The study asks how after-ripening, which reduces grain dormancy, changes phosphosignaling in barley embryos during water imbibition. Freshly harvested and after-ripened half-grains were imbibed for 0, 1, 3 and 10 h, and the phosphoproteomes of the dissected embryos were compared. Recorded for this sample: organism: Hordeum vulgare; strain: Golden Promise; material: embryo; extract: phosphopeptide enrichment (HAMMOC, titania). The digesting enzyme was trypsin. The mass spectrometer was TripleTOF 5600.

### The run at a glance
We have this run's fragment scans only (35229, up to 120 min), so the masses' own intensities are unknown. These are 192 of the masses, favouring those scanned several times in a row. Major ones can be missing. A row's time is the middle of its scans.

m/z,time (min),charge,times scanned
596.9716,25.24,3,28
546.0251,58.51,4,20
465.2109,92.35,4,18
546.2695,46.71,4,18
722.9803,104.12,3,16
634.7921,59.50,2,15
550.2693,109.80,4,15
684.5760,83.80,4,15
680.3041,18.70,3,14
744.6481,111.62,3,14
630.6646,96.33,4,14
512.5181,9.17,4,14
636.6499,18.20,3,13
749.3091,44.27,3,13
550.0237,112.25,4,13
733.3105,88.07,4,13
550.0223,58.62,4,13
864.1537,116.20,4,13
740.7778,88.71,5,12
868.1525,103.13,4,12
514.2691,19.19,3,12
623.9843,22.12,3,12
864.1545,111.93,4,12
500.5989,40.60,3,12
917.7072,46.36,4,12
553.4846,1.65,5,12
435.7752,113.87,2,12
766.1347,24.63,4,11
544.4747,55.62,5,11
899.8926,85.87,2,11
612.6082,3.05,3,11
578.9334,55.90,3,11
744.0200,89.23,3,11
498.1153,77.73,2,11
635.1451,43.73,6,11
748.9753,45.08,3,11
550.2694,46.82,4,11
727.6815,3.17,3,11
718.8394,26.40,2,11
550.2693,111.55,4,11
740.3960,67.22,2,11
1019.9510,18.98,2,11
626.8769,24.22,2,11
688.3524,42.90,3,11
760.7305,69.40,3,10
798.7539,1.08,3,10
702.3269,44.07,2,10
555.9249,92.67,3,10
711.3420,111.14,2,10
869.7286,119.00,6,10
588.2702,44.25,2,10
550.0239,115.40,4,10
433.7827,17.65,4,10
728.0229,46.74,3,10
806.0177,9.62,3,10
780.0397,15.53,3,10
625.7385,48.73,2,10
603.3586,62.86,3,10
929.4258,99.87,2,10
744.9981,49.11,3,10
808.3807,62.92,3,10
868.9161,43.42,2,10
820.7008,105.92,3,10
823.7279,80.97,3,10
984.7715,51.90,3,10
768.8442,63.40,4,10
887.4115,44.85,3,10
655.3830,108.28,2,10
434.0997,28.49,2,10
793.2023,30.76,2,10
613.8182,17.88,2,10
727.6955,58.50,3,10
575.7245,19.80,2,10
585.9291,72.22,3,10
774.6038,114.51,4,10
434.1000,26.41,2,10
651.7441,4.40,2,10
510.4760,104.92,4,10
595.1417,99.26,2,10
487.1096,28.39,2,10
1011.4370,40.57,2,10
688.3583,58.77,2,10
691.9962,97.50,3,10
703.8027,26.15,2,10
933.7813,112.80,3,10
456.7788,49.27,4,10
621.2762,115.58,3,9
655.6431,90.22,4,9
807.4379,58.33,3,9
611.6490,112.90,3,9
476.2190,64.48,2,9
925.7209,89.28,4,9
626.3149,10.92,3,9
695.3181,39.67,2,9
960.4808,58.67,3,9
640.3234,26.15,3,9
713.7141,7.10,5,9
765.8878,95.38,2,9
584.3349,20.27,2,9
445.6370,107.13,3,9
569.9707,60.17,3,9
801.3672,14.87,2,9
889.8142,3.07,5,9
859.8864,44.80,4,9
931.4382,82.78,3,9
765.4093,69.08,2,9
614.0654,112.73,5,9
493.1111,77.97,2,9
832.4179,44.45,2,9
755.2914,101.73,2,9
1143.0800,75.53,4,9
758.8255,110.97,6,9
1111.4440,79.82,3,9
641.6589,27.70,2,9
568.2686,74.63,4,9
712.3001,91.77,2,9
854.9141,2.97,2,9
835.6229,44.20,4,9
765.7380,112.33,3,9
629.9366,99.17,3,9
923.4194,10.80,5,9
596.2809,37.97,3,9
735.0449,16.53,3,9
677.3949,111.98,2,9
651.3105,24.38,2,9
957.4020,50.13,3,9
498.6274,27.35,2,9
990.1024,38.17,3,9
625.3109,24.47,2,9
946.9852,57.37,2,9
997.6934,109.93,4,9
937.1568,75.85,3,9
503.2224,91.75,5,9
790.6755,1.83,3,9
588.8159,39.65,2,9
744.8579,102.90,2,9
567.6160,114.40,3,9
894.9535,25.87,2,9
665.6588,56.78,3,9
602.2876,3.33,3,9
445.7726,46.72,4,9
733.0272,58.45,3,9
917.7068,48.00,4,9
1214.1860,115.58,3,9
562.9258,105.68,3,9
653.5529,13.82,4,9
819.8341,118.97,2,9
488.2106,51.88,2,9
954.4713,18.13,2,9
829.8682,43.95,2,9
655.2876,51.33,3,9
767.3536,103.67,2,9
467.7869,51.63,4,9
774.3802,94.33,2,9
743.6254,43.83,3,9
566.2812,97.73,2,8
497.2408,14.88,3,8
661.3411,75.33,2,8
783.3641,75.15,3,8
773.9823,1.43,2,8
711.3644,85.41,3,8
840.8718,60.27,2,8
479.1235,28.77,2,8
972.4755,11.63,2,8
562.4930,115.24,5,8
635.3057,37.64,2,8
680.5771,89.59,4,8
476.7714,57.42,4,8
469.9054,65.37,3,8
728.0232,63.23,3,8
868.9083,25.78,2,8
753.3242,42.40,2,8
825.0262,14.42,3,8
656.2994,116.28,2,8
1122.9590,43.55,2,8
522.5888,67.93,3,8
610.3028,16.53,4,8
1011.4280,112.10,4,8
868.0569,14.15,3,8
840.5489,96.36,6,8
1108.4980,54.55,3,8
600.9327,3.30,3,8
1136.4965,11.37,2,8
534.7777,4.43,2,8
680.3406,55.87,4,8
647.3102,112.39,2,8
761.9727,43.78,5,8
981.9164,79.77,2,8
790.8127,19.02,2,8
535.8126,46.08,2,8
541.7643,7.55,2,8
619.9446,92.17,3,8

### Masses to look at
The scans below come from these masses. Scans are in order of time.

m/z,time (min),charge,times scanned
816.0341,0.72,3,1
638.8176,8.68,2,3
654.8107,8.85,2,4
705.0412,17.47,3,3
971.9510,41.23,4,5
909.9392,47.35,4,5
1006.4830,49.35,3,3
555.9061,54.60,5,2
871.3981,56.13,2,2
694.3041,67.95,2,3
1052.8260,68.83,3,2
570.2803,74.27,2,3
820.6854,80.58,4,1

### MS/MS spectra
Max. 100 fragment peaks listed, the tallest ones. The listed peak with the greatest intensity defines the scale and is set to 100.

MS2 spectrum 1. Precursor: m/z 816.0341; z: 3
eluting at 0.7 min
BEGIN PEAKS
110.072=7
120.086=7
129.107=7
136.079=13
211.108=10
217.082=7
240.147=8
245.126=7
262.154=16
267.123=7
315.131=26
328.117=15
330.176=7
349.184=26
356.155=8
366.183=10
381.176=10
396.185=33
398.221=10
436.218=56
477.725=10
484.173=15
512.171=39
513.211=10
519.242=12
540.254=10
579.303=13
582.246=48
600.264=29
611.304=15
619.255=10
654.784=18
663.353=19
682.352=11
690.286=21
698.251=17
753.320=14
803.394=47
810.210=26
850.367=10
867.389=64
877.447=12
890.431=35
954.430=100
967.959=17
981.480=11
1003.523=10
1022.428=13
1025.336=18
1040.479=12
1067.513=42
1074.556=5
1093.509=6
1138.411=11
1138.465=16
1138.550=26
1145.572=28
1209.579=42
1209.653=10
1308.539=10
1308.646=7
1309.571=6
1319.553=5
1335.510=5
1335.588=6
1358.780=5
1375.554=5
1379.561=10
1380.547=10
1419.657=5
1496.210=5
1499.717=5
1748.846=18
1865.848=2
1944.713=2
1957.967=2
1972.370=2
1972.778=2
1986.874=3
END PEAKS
Call: SSS[+79.9663]AVGEPDDLVAALSGM[+15.9949]NLSSSR
Reliability: 45%
Next best: S[+79.9663]SSAVGEPDDLVAALSGM[+15.9949]NLSSSR (35%); SS[+79.9663]SAVGEPDDLVAALSGM[+15.9949]NLSSSR (20%)
Peak assignments (best match): y(2) at 262.154, y(3) at 349.184, y(4) at 436.218, y(6) at 663.353, y(8) at 867.389, y(9) at 954.430, y(9)^2+ at 477.725, y(10) at 1067.513, y(11) at 1138.550, y(12) at 1209.579, y(13) at 1308.646, y(17) at 1748.846, y(19)^2+ at 967.959, b(5) at 512.171, b(7) at 698.251, b(10) at 1025.336, b(11) at 1138.411, b(13) at 1308.539, b(14) at 1379.561, y(2)-NH3 at 245.126, y(8)-CH4SO at 803.394, y(8)-NH3 at 850.367, y(9)-CH4SO at 890.431, y(11)-CH4SO at 1074.556, b(4)-H3PO4 at 315.131, b(7)-H3PO4 at 600.264, internal PDDLVA at 611.304

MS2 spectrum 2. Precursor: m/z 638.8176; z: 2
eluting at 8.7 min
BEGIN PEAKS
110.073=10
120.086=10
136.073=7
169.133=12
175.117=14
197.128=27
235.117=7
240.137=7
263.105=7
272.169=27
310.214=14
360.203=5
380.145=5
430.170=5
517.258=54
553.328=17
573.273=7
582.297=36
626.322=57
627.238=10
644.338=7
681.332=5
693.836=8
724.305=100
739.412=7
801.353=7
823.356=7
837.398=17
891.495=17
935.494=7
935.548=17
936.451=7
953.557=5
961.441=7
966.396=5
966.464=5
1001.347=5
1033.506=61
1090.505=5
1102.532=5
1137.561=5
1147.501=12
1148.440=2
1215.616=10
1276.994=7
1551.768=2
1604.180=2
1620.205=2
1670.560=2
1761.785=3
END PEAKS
Call: GSVPVIPSTS[+79.9663]PR
Reliability: 70%
Next best: GSVPVIPS[+79.9663]TSPR (20%); GSVPVIPST[+79.9663]SPR (10%)
Peak assignments (best match): y(1) at 175.117, y(2) at 272.169, y(5) at 627.238, y(6) at 724.305, y(7) at 837.398, y(8) at 936.451, y(9) at 1033.506, y(9)^2+ at 517.258, b(6) at 553.328, b(11) at 1102.532, y(6)-H3PO4 at 626.322, y(7)-H3PO4 at 739.412, y(9)-H3PO4 at 935.548, internal VP-CO at 169.133, internal VP at 197.128, internal PVI at 310.214

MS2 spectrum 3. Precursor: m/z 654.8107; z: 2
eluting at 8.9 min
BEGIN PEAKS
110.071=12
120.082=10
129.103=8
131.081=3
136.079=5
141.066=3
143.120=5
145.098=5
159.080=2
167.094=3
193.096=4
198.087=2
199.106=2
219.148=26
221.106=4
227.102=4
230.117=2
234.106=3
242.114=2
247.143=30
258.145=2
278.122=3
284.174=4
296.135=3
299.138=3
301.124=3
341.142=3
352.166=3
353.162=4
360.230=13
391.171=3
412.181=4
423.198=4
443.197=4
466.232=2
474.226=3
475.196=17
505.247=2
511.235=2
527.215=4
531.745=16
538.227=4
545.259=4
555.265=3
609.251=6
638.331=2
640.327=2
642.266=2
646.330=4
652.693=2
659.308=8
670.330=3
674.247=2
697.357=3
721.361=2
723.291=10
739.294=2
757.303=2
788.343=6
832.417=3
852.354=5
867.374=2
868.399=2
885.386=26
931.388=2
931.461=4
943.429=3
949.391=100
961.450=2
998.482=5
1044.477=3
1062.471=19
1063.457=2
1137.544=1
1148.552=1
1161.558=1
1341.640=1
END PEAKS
Call: FVLPENADM[+15.9949]EK
Reliability: 99%
Peak assignments: y(3) at 423.198, y(4) at 538.227, y(5) at 609.251, y(6) at 723.291, y(7) at 852.354, y(8) at 949.391, y(8)^2+ at 475.196, y(9) at 1062.471, y(9)^2+ at 531.745, y(10) at 1161.558, b(2) at 247.143, b(3) at 360.230, y(1)-H2O at 129.103, y(2)-H2O at 258.145, y(5)-CH4SO at 545.259, y(7)-CH4SO at 788.343, y(8)-H2O at 931.388, y(9)-CH4SO at 998.482, y(9)-H2O at 1044.477, a(2) at 219.148, internal PE at 227.102, internal PENA at 412.181, internal PENADM[+15.9949] at 674.247, immonium F at 120.082

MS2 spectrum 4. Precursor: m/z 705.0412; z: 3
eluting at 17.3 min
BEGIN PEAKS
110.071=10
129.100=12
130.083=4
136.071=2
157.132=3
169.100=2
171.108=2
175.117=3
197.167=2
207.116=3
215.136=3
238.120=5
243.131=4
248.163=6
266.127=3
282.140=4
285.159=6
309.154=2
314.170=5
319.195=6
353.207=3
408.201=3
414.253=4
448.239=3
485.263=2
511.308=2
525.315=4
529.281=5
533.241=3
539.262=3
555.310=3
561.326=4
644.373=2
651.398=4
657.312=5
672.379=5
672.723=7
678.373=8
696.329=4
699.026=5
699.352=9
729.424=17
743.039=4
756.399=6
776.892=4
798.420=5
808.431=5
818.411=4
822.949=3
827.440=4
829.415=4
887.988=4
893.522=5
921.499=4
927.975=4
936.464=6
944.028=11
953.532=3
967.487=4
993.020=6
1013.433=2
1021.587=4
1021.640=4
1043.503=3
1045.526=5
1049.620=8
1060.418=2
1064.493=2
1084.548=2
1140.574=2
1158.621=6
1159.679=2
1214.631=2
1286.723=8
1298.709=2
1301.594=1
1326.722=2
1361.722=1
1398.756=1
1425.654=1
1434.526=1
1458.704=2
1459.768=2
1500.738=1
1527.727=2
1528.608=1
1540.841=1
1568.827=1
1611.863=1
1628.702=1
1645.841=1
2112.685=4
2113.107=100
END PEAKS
Call: KLEAGRPPSLPAS[+79.9663]PALEATK
Reliability: 99%
Peak assignments: y(2) at 248.163, y(3) at 319.195, y(4) at 448.239, y(5) at 561.326, y(7) at 729.424, y(10) at 1064.493, y(14) at 1458.704, y(18)^2+ at 936.464, y(19)^2+ at 993.020, b(10) at 1049.620, b(10)^2+ at 525.315, b(15)^2+ at 776.892, y(8)-H3PO4 at 798.420, y(17)-H3PO4^2+ at 822.949, y(19)-H3PO4^2+ at 944.028, b(13)-H3PO4 at 1286.723, precursor-H3PO4^3+ at 672.379, precursor-H2O^3+ at 699.026, precursor-NH3^3+ at 699.352, precursor at 2113.107, internal LEA at 314.170

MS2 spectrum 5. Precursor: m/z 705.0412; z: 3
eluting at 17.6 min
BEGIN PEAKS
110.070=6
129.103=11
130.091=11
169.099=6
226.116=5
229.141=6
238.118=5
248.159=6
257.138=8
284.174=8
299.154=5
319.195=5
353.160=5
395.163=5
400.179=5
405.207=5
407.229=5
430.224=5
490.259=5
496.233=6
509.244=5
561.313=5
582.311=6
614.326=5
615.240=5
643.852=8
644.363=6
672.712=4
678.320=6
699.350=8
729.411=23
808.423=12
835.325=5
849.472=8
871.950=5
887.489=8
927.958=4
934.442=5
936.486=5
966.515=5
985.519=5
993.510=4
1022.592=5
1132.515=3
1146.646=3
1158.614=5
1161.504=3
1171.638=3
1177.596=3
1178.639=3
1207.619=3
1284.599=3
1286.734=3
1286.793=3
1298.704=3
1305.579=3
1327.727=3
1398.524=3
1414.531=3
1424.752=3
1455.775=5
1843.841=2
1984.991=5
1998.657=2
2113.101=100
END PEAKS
Same precursor as scan 4 and at about the same time. Recurring here: that scan's y(2), y(3), y(5) and y(7).
Call: KLEAGRPPSLPAS[+79.9663]PALEATK
Reliability: 80%
Next best: KLEAGRPPS[+79.9663]LPASPALEATK (20%)
Peak assignments (best match): y(2) at 248.159, y(3) at 319.195, y(5) at 561.313, y(7) at 729.411, y(11) at 1177.596, y(17)^2+ at 871.950, y(19) at 1984.991, b(8) at 849.472, b(11) at 1146.646, y(4)-H2O at 430.224, y(10)-H3PO4 at 966.515, y(18)-H3PO4^2+ at 887.489, y(18)-NH3^2+ at 927.958, b(13)-H3PO4 at 1286.734, b(13)-H3PO4^2+ at 643.852, precursor-NH3^3+ at 699.350, precursor at 2113.101

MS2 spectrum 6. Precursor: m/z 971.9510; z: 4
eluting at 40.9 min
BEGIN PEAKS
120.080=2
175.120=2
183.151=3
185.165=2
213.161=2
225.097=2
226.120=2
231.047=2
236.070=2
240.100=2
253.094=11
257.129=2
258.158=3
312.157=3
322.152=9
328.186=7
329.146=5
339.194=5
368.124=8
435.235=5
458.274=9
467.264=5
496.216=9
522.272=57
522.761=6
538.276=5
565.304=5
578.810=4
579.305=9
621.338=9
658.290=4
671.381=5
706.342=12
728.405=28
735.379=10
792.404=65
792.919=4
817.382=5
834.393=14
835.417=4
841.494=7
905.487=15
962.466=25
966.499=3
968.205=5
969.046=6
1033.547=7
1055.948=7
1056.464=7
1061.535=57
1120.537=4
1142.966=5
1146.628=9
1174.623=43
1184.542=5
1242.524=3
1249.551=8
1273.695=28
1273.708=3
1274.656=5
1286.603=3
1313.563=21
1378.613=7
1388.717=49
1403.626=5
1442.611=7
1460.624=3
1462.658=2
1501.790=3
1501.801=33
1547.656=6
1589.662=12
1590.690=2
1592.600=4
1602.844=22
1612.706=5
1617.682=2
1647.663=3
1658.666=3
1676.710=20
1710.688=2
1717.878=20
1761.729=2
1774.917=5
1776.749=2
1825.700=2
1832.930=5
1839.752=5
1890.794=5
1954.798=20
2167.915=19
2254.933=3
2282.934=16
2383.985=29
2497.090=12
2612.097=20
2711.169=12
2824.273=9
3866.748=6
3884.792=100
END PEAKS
Call: DHDKPIQQVLVDLTDGGVDYSFEC[+305.0682]IGNVSIM[+15.9949]R
Reliability: 90%
Peak assignments: y(1) at 175.120, y(2) at 322.152, y(3) at 435.235, y(4) at 522.272, y(5) at 621.338, y(6) at 735.379, y(7) at 792.404, y(8) at 905.487, y(9) at 1313.563, y(10) at 1442.611, y(11) at 1589.662, y(12) at 1676.710, y(13) at 1839.752, y(14) at 1954.798, y(16)^2+ at 1055.948, y(17) at 2167.915, y(18) at 2282.934, y(19) at 2383.985, y(20) at 2497.090, y(21) at 2612.097, y(22) at 2711.169, y(23) at 2824.273, b(2) at 253.094, b(3) at 368.124, b(4) at 496.216, b(6) at 706.342, b(8) at 962.466, b(9) at 1061.535, b(10) at 1174.623, b(11) at 1273.695, b(12) at 1388.717, b(13) at 1501.801, b(14) at 1602.844, b(15) at 1717.878, b(16) at 1774.917, b(23)^2+ at 1286.603, y(2)-CH4SO at 258.158, y(4)-CH4SO at 458.274, y(6)-CH4SO at 671.381, y(7)-CH4SO at 728.405, y(8)-CH4SO at 841.494, y(10)-CH4SO at 1378.613, y(12)-CH4SO at 1612.706, y(14)-CH4SO at 1890.794, y(23)-H2O^2+ at 1403.626, b(4)-NH3^2+ at 240.100, b(7)-NH3 at 817.382, b(9)-NH3^2+ at 522.761, b(10)-H2O^2+ at 578.810, b(10)-NH3^2+ at 579.305, b(14)-H2O^2+ at 792.919, a(2) at 225.097, a(9) at 1033.547, a(10) at 1146.628, precursor at 3884.792, internal VL-CO at 185.165, internal VL at 213.161, internal LVD at 328.186, internal DGGV at 329.146, internal PIQQ at 467.264, immonium F at 120.080

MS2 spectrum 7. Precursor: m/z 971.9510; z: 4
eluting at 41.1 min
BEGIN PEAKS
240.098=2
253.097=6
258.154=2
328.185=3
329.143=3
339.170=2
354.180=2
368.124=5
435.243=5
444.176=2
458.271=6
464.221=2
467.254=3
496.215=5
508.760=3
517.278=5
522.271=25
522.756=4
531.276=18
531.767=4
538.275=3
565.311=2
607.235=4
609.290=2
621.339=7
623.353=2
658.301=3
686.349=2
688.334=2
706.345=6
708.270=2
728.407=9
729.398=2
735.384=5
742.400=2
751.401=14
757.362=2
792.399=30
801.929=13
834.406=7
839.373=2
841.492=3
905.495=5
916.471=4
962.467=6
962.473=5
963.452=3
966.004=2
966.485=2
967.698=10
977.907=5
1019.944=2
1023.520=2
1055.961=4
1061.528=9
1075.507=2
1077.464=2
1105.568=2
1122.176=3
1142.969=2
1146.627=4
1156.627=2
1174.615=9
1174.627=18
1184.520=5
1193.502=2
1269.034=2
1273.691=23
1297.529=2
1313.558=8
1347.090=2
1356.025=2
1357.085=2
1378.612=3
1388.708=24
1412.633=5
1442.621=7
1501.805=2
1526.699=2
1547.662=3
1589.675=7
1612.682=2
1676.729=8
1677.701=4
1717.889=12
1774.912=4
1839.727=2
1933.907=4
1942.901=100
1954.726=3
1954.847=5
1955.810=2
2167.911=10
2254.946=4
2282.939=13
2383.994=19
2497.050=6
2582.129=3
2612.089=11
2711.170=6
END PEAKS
Same precursor as scan 6 and at about the same time. Recurring here: that scan's y(12), y(16)^2+, y(17), y(18), y(19), y(20), y(21) and y(22).
Call: DHDKPIQQVLVDLTDGGVDYSFEC[+305.0682]IGNVSIM[+15.9949]R
Reliability: 90%
Peak assignments: y(3) at 435.243, y(4) at 522.271, y(5) at 621.339, y(6) at 735.384, y(7) at 792.399, y(8) at 905.495, y(9) at 1313.558, y(10) at 1442.621, y(11) at 1589.675, y(12) at 1676.729, y(14)^2+ at 977.907, y(16)^2+ at 1055.961, y(17) at 2167.911, y(18) at 2282.939, y(19) at 2383.994, y(20) at 2497.050, y(21) at 2612.089, y(22) at 2711.170, y(23)^2+ at 1412.633, b(2) at 253.097, b(3) at 368.124, b(4) at 496.215, b(6) at 706.345, b(7) at 834.406, b(8) at 962.467, b(9) at 1061.528, b(9)^2+ at 531.276, b(10) at 1174.627, b(11) at 1273.691, b(12) at 1388.708, b(13) at 1501.805, b(13)^2+ at 751.401, b(14)^2+ at 801.929, b(15) at 1717.889, b(16) at 1774.912, b(17)^2+ at 916.471, b(18)^2+ at 966.004, b(19)^2+ at 1023.520, y(2)-CH4SO at 258.154, y(4)-CH4SO at 458.271, y(7)-CH4SO at 728.407, y(8)-CH4SO at 841.492, y(10)-CH4SO at 1378.612, y(21)-H2O^2+ at 1297.529, y(22)-H2O^2+ at 1347.090, b(4)-NH3^2+ at 240.098, b(6)-H2O at 688.334, b(9)-NH3^2+ at 522.756, b(10)-H2O at 1156.627, b(12)-NH3^2+ at 686.349, b(13)-H2O^2+ at 742.400, a(10) at 1146.627, precursor-NH3^4+ at 967.698, precursor^2+ at 1942.901

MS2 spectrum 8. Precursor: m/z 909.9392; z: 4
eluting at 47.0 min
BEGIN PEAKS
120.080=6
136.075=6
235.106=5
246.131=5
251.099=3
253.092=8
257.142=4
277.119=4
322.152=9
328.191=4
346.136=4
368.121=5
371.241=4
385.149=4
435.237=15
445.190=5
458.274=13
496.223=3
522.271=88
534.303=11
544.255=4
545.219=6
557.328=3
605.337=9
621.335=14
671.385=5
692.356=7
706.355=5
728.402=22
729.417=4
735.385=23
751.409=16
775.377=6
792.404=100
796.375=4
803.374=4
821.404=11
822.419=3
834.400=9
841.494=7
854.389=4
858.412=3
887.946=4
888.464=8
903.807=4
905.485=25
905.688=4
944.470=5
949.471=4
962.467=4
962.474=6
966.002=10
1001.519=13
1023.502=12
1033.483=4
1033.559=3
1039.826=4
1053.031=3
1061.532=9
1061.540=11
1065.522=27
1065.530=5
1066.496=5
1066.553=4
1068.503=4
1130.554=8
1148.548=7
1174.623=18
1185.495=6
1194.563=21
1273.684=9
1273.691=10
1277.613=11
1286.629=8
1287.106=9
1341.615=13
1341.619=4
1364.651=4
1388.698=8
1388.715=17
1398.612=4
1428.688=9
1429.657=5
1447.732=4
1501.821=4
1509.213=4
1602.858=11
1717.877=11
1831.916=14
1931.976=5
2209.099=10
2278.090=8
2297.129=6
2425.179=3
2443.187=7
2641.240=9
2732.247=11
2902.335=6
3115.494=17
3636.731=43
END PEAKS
Compared with scan 6, the neutral mass is about 248.05 Da lighter. Recurring here: scan 6's b(23)^2+, y(2), y(3), y(4), y(5), y(6), y(7) and y(8). Shifted by that mass: scan 6's y(9) to 1065.522, y(10) to 1194.563, y(11) to 1341.619, y(12) to 1428.688.
Call: DHDKPIQQVLVDLTDGGVDYSFEC[+57.0215]IGNVSIM[+15.9949]R
Reliability: 99%
Peak assignments: y(2) at 322.152, y(3) at 435.237, y(4) at 522.271, y(5) at 621.335, y(6) at 735.385, y(7) at 792.404, y(8) at 905.485, y(9) at 1065.522, y(10) at 1194.563, y(11) at 1341.619, y(12) at 1428.688, y(13)^2+ at 796.375, b(2) at 253.092, b(3) at 368.121, b(4) at 496.223, b(6) at 706.355, b(7) at 834.400, b(8) at 962.467, b(9) at 1061.540, b(10) at 1174.623, b(11) at 1273.691, b(12) at 1388.715, b(13) at 1501.821, b(13)^2+ at 751.409, b(14) at 1602.858, b(15) at 1717.877, b(16)^2+ at 887.946, b(17) at 1831.916, b(18)^2+ at 966.002, b(19)^2+ at 1023.502, b(20) at 2209.099, b(21)^2+ at 1148.548, b(22) at 2443.187, b(23)^2+ at 1286.629, b(24) at 2732.247, b(26) at 2902.335, b(28) at 3115.494, y(3)-CH4SO at 371.241, y(4)-CH4SO at 458.274, y(6)-CH4SO at 671.385, y(7)-CH4SO at 728.402, y(7)-NH3 at 775.377, y(8)-CH4SO at 841.494, y(8)-NH3 at 888.464, y(9)-CH4SO at 1001.519, b(8)-H2O at 944.470, b(21)-H2O at 2278.090, b(22)-H2O at 2425.179, b(23)-H2O^2+ at 1277.613, precursor-NH3^4+ at 905.688, precursor at 3636.731, internal SF at 235.106, internal FE at 277.119, internal DLTD at 445.190, immonium F at 120.080, immonium Y at 136.075

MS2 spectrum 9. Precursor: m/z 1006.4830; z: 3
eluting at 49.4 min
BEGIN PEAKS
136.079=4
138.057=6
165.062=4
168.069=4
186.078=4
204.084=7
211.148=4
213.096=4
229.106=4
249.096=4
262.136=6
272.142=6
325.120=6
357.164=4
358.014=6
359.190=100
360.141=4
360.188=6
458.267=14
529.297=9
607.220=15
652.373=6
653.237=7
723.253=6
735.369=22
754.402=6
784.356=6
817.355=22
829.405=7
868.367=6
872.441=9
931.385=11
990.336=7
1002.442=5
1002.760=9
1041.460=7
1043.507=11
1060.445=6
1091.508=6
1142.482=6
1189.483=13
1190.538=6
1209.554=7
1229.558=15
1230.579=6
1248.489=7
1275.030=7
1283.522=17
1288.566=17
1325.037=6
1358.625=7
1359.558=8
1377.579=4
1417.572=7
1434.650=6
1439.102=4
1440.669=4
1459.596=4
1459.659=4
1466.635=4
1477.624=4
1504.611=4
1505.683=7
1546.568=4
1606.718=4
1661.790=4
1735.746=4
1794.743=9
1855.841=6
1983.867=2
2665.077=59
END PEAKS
Call: unidentified

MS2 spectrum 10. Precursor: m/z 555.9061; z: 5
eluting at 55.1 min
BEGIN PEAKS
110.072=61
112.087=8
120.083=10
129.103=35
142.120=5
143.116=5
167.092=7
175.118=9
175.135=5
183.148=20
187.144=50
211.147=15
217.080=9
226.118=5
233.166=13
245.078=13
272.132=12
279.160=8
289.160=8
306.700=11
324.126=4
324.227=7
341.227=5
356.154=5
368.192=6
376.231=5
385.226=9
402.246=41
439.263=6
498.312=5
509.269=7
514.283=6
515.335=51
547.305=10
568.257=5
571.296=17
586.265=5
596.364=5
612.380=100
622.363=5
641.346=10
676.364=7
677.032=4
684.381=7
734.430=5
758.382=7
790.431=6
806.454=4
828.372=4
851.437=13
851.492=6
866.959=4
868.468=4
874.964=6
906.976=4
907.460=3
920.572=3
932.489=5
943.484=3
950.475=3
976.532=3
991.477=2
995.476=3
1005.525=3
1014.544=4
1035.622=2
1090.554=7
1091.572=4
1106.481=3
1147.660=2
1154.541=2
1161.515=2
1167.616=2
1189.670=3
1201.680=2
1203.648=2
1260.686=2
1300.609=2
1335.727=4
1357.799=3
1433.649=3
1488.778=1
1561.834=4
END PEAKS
Call: TLKDEVASM[+15.9949]DRRPLLDLGHPLLNR
Reliability: 90%
Peak assignments: y(1) at 175.118, y(2) at 289.160, y(3) at 402.246, y(4) at 515.335, y(5) at 612.380, y(5)^2+ at 306.700, y(7) at 806.454, y(10) at 1147.660, y(12) at 1357.799, b(9) at 991.477, b(13)^2+ at 758.382, b(18)^3+ at 676.364, y(2)-NH3 at 272.132, y(3)-NH3 at 385.226, y(4)-NH3 at 498.312, y(9)-NH3^2+ at 509.269, y(11)-NH3^2+ at 622.363, b(17)-H2O^2+ at 976.532, b(18)-NH3^2+ at 1005.525, a(2) at 187.144, internal DE-CO at 217.080, internal DE at 245.078, internal PLL at 324.227, immonium H at 110.072, immonium R-NH3 at 112.087

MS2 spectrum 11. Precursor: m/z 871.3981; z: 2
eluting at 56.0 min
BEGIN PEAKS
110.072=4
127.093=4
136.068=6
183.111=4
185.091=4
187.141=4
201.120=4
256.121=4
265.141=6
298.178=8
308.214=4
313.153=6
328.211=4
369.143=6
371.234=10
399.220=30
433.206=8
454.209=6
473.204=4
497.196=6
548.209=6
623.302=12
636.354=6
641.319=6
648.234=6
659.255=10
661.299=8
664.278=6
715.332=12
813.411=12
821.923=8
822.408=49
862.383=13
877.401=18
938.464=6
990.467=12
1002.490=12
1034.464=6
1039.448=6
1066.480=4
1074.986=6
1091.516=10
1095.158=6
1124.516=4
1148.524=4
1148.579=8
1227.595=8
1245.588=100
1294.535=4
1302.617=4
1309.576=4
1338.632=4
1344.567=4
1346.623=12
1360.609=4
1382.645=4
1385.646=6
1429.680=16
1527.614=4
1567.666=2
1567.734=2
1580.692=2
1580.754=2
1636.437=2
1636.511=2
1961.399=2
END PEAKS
Call: TLT[+79.9663]TPGTLTDLDEER
Reliability: 80%
Next best: TLTT[+79.9663]PGTLTDLDEER (15%); T[+79.9663]LTTPGTLTDLDEER (5%)
Peak assignments (best match): y(3) at 433.206, y(5) at 661.299, y(7) at 877.401, y(8) at 990.467, y(9) at 1091.516, y(10) at 1148.524, y(11) at 1245.588, y(11)^2+ at 623.302, y(12) at 1346.623, b(4) at 497.196, b(12) at 1309.576, b(14) at 1567.666, y(11)-H2O at 1227.595, y(13)-H3PO4 at 1429.680, y(13)-H3PO4^2+ at 715.332, b(3)-H3PO4 at 298.178, b(4)-H3PO4 at 399.220, a(2) at 187.141, precursor-H3PO4^2+ at 822.408, precursor-H2O^2+ at 862.383

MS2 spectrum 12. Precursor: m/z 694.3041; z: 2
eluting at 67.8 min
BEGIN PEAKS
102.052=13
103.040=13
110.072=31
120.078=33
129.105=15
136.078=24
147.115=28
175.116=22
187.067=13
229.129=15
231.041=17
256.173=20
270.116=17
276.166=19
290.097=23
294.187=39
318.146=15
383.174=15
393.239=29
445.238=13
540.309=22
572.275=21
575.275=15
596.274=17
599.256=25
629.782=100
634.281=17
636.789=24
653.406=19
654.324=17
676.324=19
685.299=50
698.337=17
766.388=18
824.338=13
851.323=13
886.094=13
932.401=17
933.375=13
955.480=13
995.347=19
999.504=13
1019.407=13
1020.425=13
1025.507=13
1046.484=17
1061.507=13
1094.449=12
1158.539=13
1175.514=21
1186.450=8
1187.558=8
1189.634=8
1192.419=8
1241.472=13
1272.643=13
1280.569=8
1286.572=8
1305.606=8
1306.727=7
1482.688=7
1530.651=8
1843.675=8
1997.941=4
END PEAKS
Call: DPNC[+305.0682]IFVFK
Reliability: 85%
Peak assignments: y(1) at 147.115, y(2) at 294.187, y(4) at 540.309, y(5) at 653.406, y(7) at 1175.514, y(8)^2+ at 636.789, b(6) at 995.347, b(7) at 1094.449, precursor-H2O^2+ at 685.299, immonium F at 120.078

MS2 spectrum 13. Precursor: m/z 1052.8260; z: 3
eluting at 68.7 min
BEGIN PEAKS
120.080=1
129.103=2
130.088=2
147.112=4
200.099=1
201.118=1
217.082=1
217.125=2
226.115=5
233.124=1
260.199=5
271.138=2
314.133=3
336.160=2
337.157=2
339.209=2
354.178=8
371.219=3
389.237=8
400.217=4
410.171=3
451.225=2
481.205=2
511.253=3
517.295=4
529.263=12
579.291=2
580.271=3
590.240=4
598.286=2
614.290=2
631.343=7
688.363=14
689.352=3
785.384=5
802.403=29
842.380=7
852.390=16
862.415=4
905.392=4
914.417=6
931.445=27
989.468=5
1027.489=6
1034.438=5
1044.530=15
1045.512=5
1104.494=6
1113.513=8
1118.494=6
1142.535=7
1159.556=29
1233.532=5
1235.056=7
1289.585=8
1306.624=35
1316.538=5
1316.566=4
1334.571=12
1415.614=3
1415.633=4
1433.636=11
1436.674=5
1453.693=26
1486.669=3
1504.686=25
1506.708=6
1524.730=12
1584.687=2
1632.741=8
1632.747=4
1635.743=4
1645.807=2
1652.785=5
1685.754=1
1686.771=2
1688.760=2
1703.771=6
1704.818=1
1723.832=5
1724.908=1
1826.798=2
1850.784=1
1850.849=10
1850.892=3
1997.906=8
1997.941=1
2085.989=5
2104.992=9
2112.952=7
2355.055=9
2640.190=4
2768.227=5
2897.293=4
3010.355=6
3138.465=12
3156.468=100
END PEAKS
Call: DKGVEPSEFEDTVAQAFFDLENGNQELK
Reliability: 98%
Peak assignments: y(1) at 147.112, y(2) at 260.199, y(3) at 389.237, y(4) at 517.295, y(5) at 631.343, y(6) at 688.363, y(7) at 802.403, y(8) at 931.445, y(9) at 1044.530, y(10) at 1159.556, y(11) at 1306.624, y(12) at 1453.693, y(13) at 1524.730, y(14) at 1652.785, y(15) at 1723.832, y(15)^2+ at 862.415, b(4) at 400.217, b(5) at 529.263, b(8) at 842.380, b(9) at 989.468, b(10) at 1118.494, b(11) at 1233.532, b(12) at 1334.571, b(13) at 1433.636, b(14) at 1504.686, b(15) at 1632.741, b(16) at 1703.771, b(16)^2+ at 852.390, b(17) at 1850.849, b(18) at 1997.906, b(19) at 2112.952, b(20)^2+ at 1113.513, b(21) at 2355.055, b(22)^2+ at 1235.056, b(24) at 2640.190, b(25) at 2768.227, b(26) at 2897.293, b(27) at 3010.355, y(1)-H2O at 129.103, y(1)-NH3 at 130.088, y(7)-NH3 at 785.384, y(8)-NH3 at 914.417, y(9)-NH3 at 1027.489, y(10)-NH3 at 1142.535, y(11)-NH3 at 1289.585, y(12)-NH3 at 1436.674, y(13)-H2O at 1506.708, y(14)-NH3 at 1635.743, b(2)-H2O at 226.115, b(5)-H2O at 511.253, b(12)-H2O at 1316.566, b(13)-H2O at 1415.633, b(14)-H2O at 1486.669, b(16)-H2O at 1685.754, b(16)-NH3 at 1686.771, b(20)-H2O^2+ at 1104.494, precursor at 3156.468, internal SE at 217.082, internal AQA at 271.138, internal EPS at 314.133, internal FFD at 410.171, internal AFFD at 481.205, immonium F at 120.080

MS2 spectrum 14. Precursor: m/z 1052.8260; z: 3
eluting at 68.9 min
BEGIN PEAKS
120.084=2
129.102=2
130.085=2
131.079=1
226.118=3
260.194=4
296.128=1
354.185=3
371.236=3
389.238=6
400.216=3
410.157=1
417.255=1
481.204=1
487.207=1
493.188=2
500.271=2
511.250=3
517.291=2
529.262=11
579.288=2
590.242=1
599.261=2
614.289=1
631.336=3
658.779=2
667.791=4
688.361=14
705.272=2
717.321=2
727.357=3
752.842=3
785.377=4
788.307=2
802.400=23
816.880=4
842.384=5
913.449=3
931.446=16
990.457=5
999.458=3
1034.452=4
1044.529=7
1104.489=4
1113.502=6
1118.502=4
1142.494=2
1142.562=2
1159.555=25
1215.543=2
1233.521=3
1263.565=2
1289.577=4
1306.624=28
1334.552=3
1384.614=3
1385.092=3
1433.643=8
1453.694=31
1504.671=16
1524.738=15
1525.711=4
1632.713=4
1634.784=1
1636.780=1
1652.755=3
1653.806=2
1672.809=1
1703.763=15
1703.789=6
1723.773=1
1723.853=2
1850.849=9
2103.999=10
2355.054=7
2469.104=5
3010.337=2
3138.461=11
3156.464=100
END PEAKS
Same precursor as scan 13 and at about the same time. Shared peaks include that scan's y(7), y(8), y(9), y(10), y(11), y(12), y(13) and y(15).
Call: DKGVEPSEFEDTVAQAFFDLENGNQELK
Reliability: 99%
Peak assignments: y(2) at 260.194, y(3) at 389.238, y(4) at 517.291, y(5) at 631.336, y(6) at 688.361, y(7) at 802.400, y(8) at 931.446, y(9) at 1044.529, y(10) at 1159.555, y(11) at 1306.624, y(12) at 1453.694, y(12)^2+ at 727.357, y(13) at 1524.738, y(15) at 1723.853, b(4) at 400.216, b(5) at 529.262, b(8) at 842.384, b(10) at 1118.502, b(11) at 1233.521, b(12) at 1334.552, b(12)^2+ at 667.791, b(13) at 1433.643, b(13)^2+ at 717.321, b(14) at 1504.671, b(14)^2+ at 752.842, b(15) at 1632.713, b(15)^2+ at 816.880, b(16) at 1703.763, b(17) at 1850.849, b(18)^2+ at 999.458, b(20)^2+ at 1113.502, b(21) at 2355.054, b(22) at 2469.104, b(23)^2+ at 1263.565, b(25)^2+ at 1384.614, b(27) at 3010.337, y(1)-H2O at 129.102, y(1)-NH3 at 130.085, y(3)-H2O at 371.236, y(4)-NH3 at 500.271, y(7)-NH3 at 785.377, y(8)-H2O at 913.449, y(11)-NH3 at 1289.577, y(14)-H2O at 1634.784, b(2)-H2O at 226.118, b(5)-H2O at 511.250, b(12)-H2O^2+ at 658.779, b(18)-H2O^2+ at 990.457, b(20)-H2O^2+ at 1104.489, precursor at 3156.464, internal AFFD at 481.204, internal SEFE at 493.188, internal PSEFE at 590.242, internal PSEFED at 705.272

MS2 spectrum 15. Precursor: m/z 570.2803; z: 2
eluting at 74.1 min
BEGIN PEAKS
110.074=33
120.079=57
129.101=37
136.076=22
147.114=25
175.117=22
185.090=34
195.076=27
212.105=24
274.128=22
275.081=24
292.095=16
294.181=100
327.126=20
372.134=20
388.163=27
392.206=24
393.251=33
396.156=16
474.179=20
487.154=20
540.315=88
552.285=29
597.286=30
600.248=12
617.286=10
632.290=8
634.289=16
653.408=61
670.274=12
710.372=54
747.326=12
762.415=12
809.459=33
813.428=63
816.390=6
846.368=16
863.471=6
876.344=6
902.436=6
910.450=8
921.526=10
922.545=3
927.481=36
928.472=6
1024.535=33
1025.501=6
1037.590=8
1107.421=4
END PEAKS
Compared with scan 12, this peptide measures about 248.05 Da lighter. The peaks in common include scan 12's y(1), y(2), y(4) and y(5). Moved by the same mass: scan 12's y(7) to 927.481.
Call: DPNC[+57.0215]IFVFK
Reliability: 99%
Peak assignments: y(1) at 147.114, y(2) at 294.181, y(3) at 393.251, y(4) at 540.315, y(5) at 653.408, y(6) at 813.428, y(7) at 927.481, y(8) at 1024.535, b(3) at 327.126, b(4) at 487.154, b(5) at 600.248, b(6) at 747.326, b(7) at 846.368, y(1)-H2O at 129.101, y(7)-NH3 at 910.450, b(2)-H2O at 195.076, a(2) at 185.090, internal PN at 212.105, internal NC[+57.0215] at 275.081, internal PNC[+57.0215] at 372.134, internal NC[+57.0215]I at 388.163, internal PNC[+57.0215]IF at 632.290, immonium F at 120.079

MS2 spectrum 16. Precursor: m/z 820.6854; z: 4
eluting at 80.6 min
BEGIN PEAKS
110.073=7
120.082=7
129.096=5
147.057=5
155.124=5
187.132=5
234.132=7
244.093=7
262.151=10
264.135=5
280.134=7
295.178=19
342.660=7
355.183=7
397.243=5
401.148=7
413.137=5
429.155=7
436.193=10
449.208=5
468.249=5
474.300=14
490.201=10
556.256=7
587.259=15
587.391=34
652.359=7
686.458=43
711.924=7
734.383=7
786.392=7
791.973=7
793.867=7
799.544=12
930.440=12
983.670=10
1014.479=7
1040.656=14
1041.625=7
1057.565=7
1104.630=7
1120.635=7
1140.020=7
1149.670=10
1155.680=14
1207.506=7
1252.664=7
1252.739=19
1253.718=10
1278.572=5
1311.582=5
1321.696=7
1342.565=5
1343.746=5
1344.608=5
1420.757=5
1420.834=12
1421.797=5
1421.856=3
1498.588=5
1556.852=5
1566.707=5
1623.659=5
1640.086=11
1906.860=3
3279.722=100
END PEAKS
Call: KPS[+79.9663]PPPPPPPARKPS[+79.9663]PAPAPDGPSLVLLVSR
Reliability: 90%
Peak assignments: y(2) at 262.151, y(4) at 474.300, y(5) at 587.391, y(6) at 686.458, y(7) at 799.544, y(10) at 1040.656, y(11) at 1155.680, y(12) at 1252.739, y(14) at 1420.834, b(4) at 490.201, b(5) at 587.259, b(6)^2+ at 342.660, b(17)^2+ at 930.440, b(19)^2+ at 1014.479, b(3)-H3PO4 at 295.178, b(22)-H2O^2+ at 1140.020, precursor at 3279.722, internal PSLV at 397.243

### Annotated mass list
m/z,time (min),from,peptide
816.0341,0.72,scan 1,SSS[+79.9663]AVGEPDDLVAALSGM[+15.9949]NLSSSR (site uncertain)
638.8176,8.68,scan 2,GSVPVIPSTS[+79.9663]PR (site uncertain)
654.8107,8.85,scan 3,FVLPENADM[+15.9949]EK
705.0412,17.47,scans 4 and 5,KLEAGRPPSLPAS[+79.9663]PALEATK
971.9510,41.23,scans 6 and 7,DHDKPIQQVLVDLTDGGVDYSFEC[+305.0682]IGNVSIM[+15.9949]R
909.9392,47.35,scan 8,DHDKPIQQVLVDLTDGGVDYSFEC[+57.0215]IGNVSIM[+15.9949]R
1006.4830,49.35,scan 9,unknown
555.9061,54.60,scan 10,TLKDEVASM[+15.9949]DRRPLLDLGHPLLNR
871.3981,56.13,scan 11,TLT[+79.9663]TPGTLTDLDEER (site uncertain)
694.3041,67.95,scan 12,DPNC[+305.0682]IFVFK
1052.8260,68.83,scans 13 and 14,DKGVEPSEFEDTVAQAFFDLENGNQELK
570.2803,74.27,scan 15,DPNC[+57.0215]IFVFK
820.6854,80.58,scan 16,KPS[+79.9663]PPPPPPPARKPS[+79.9663]PAPAPDGPSLVLLVSR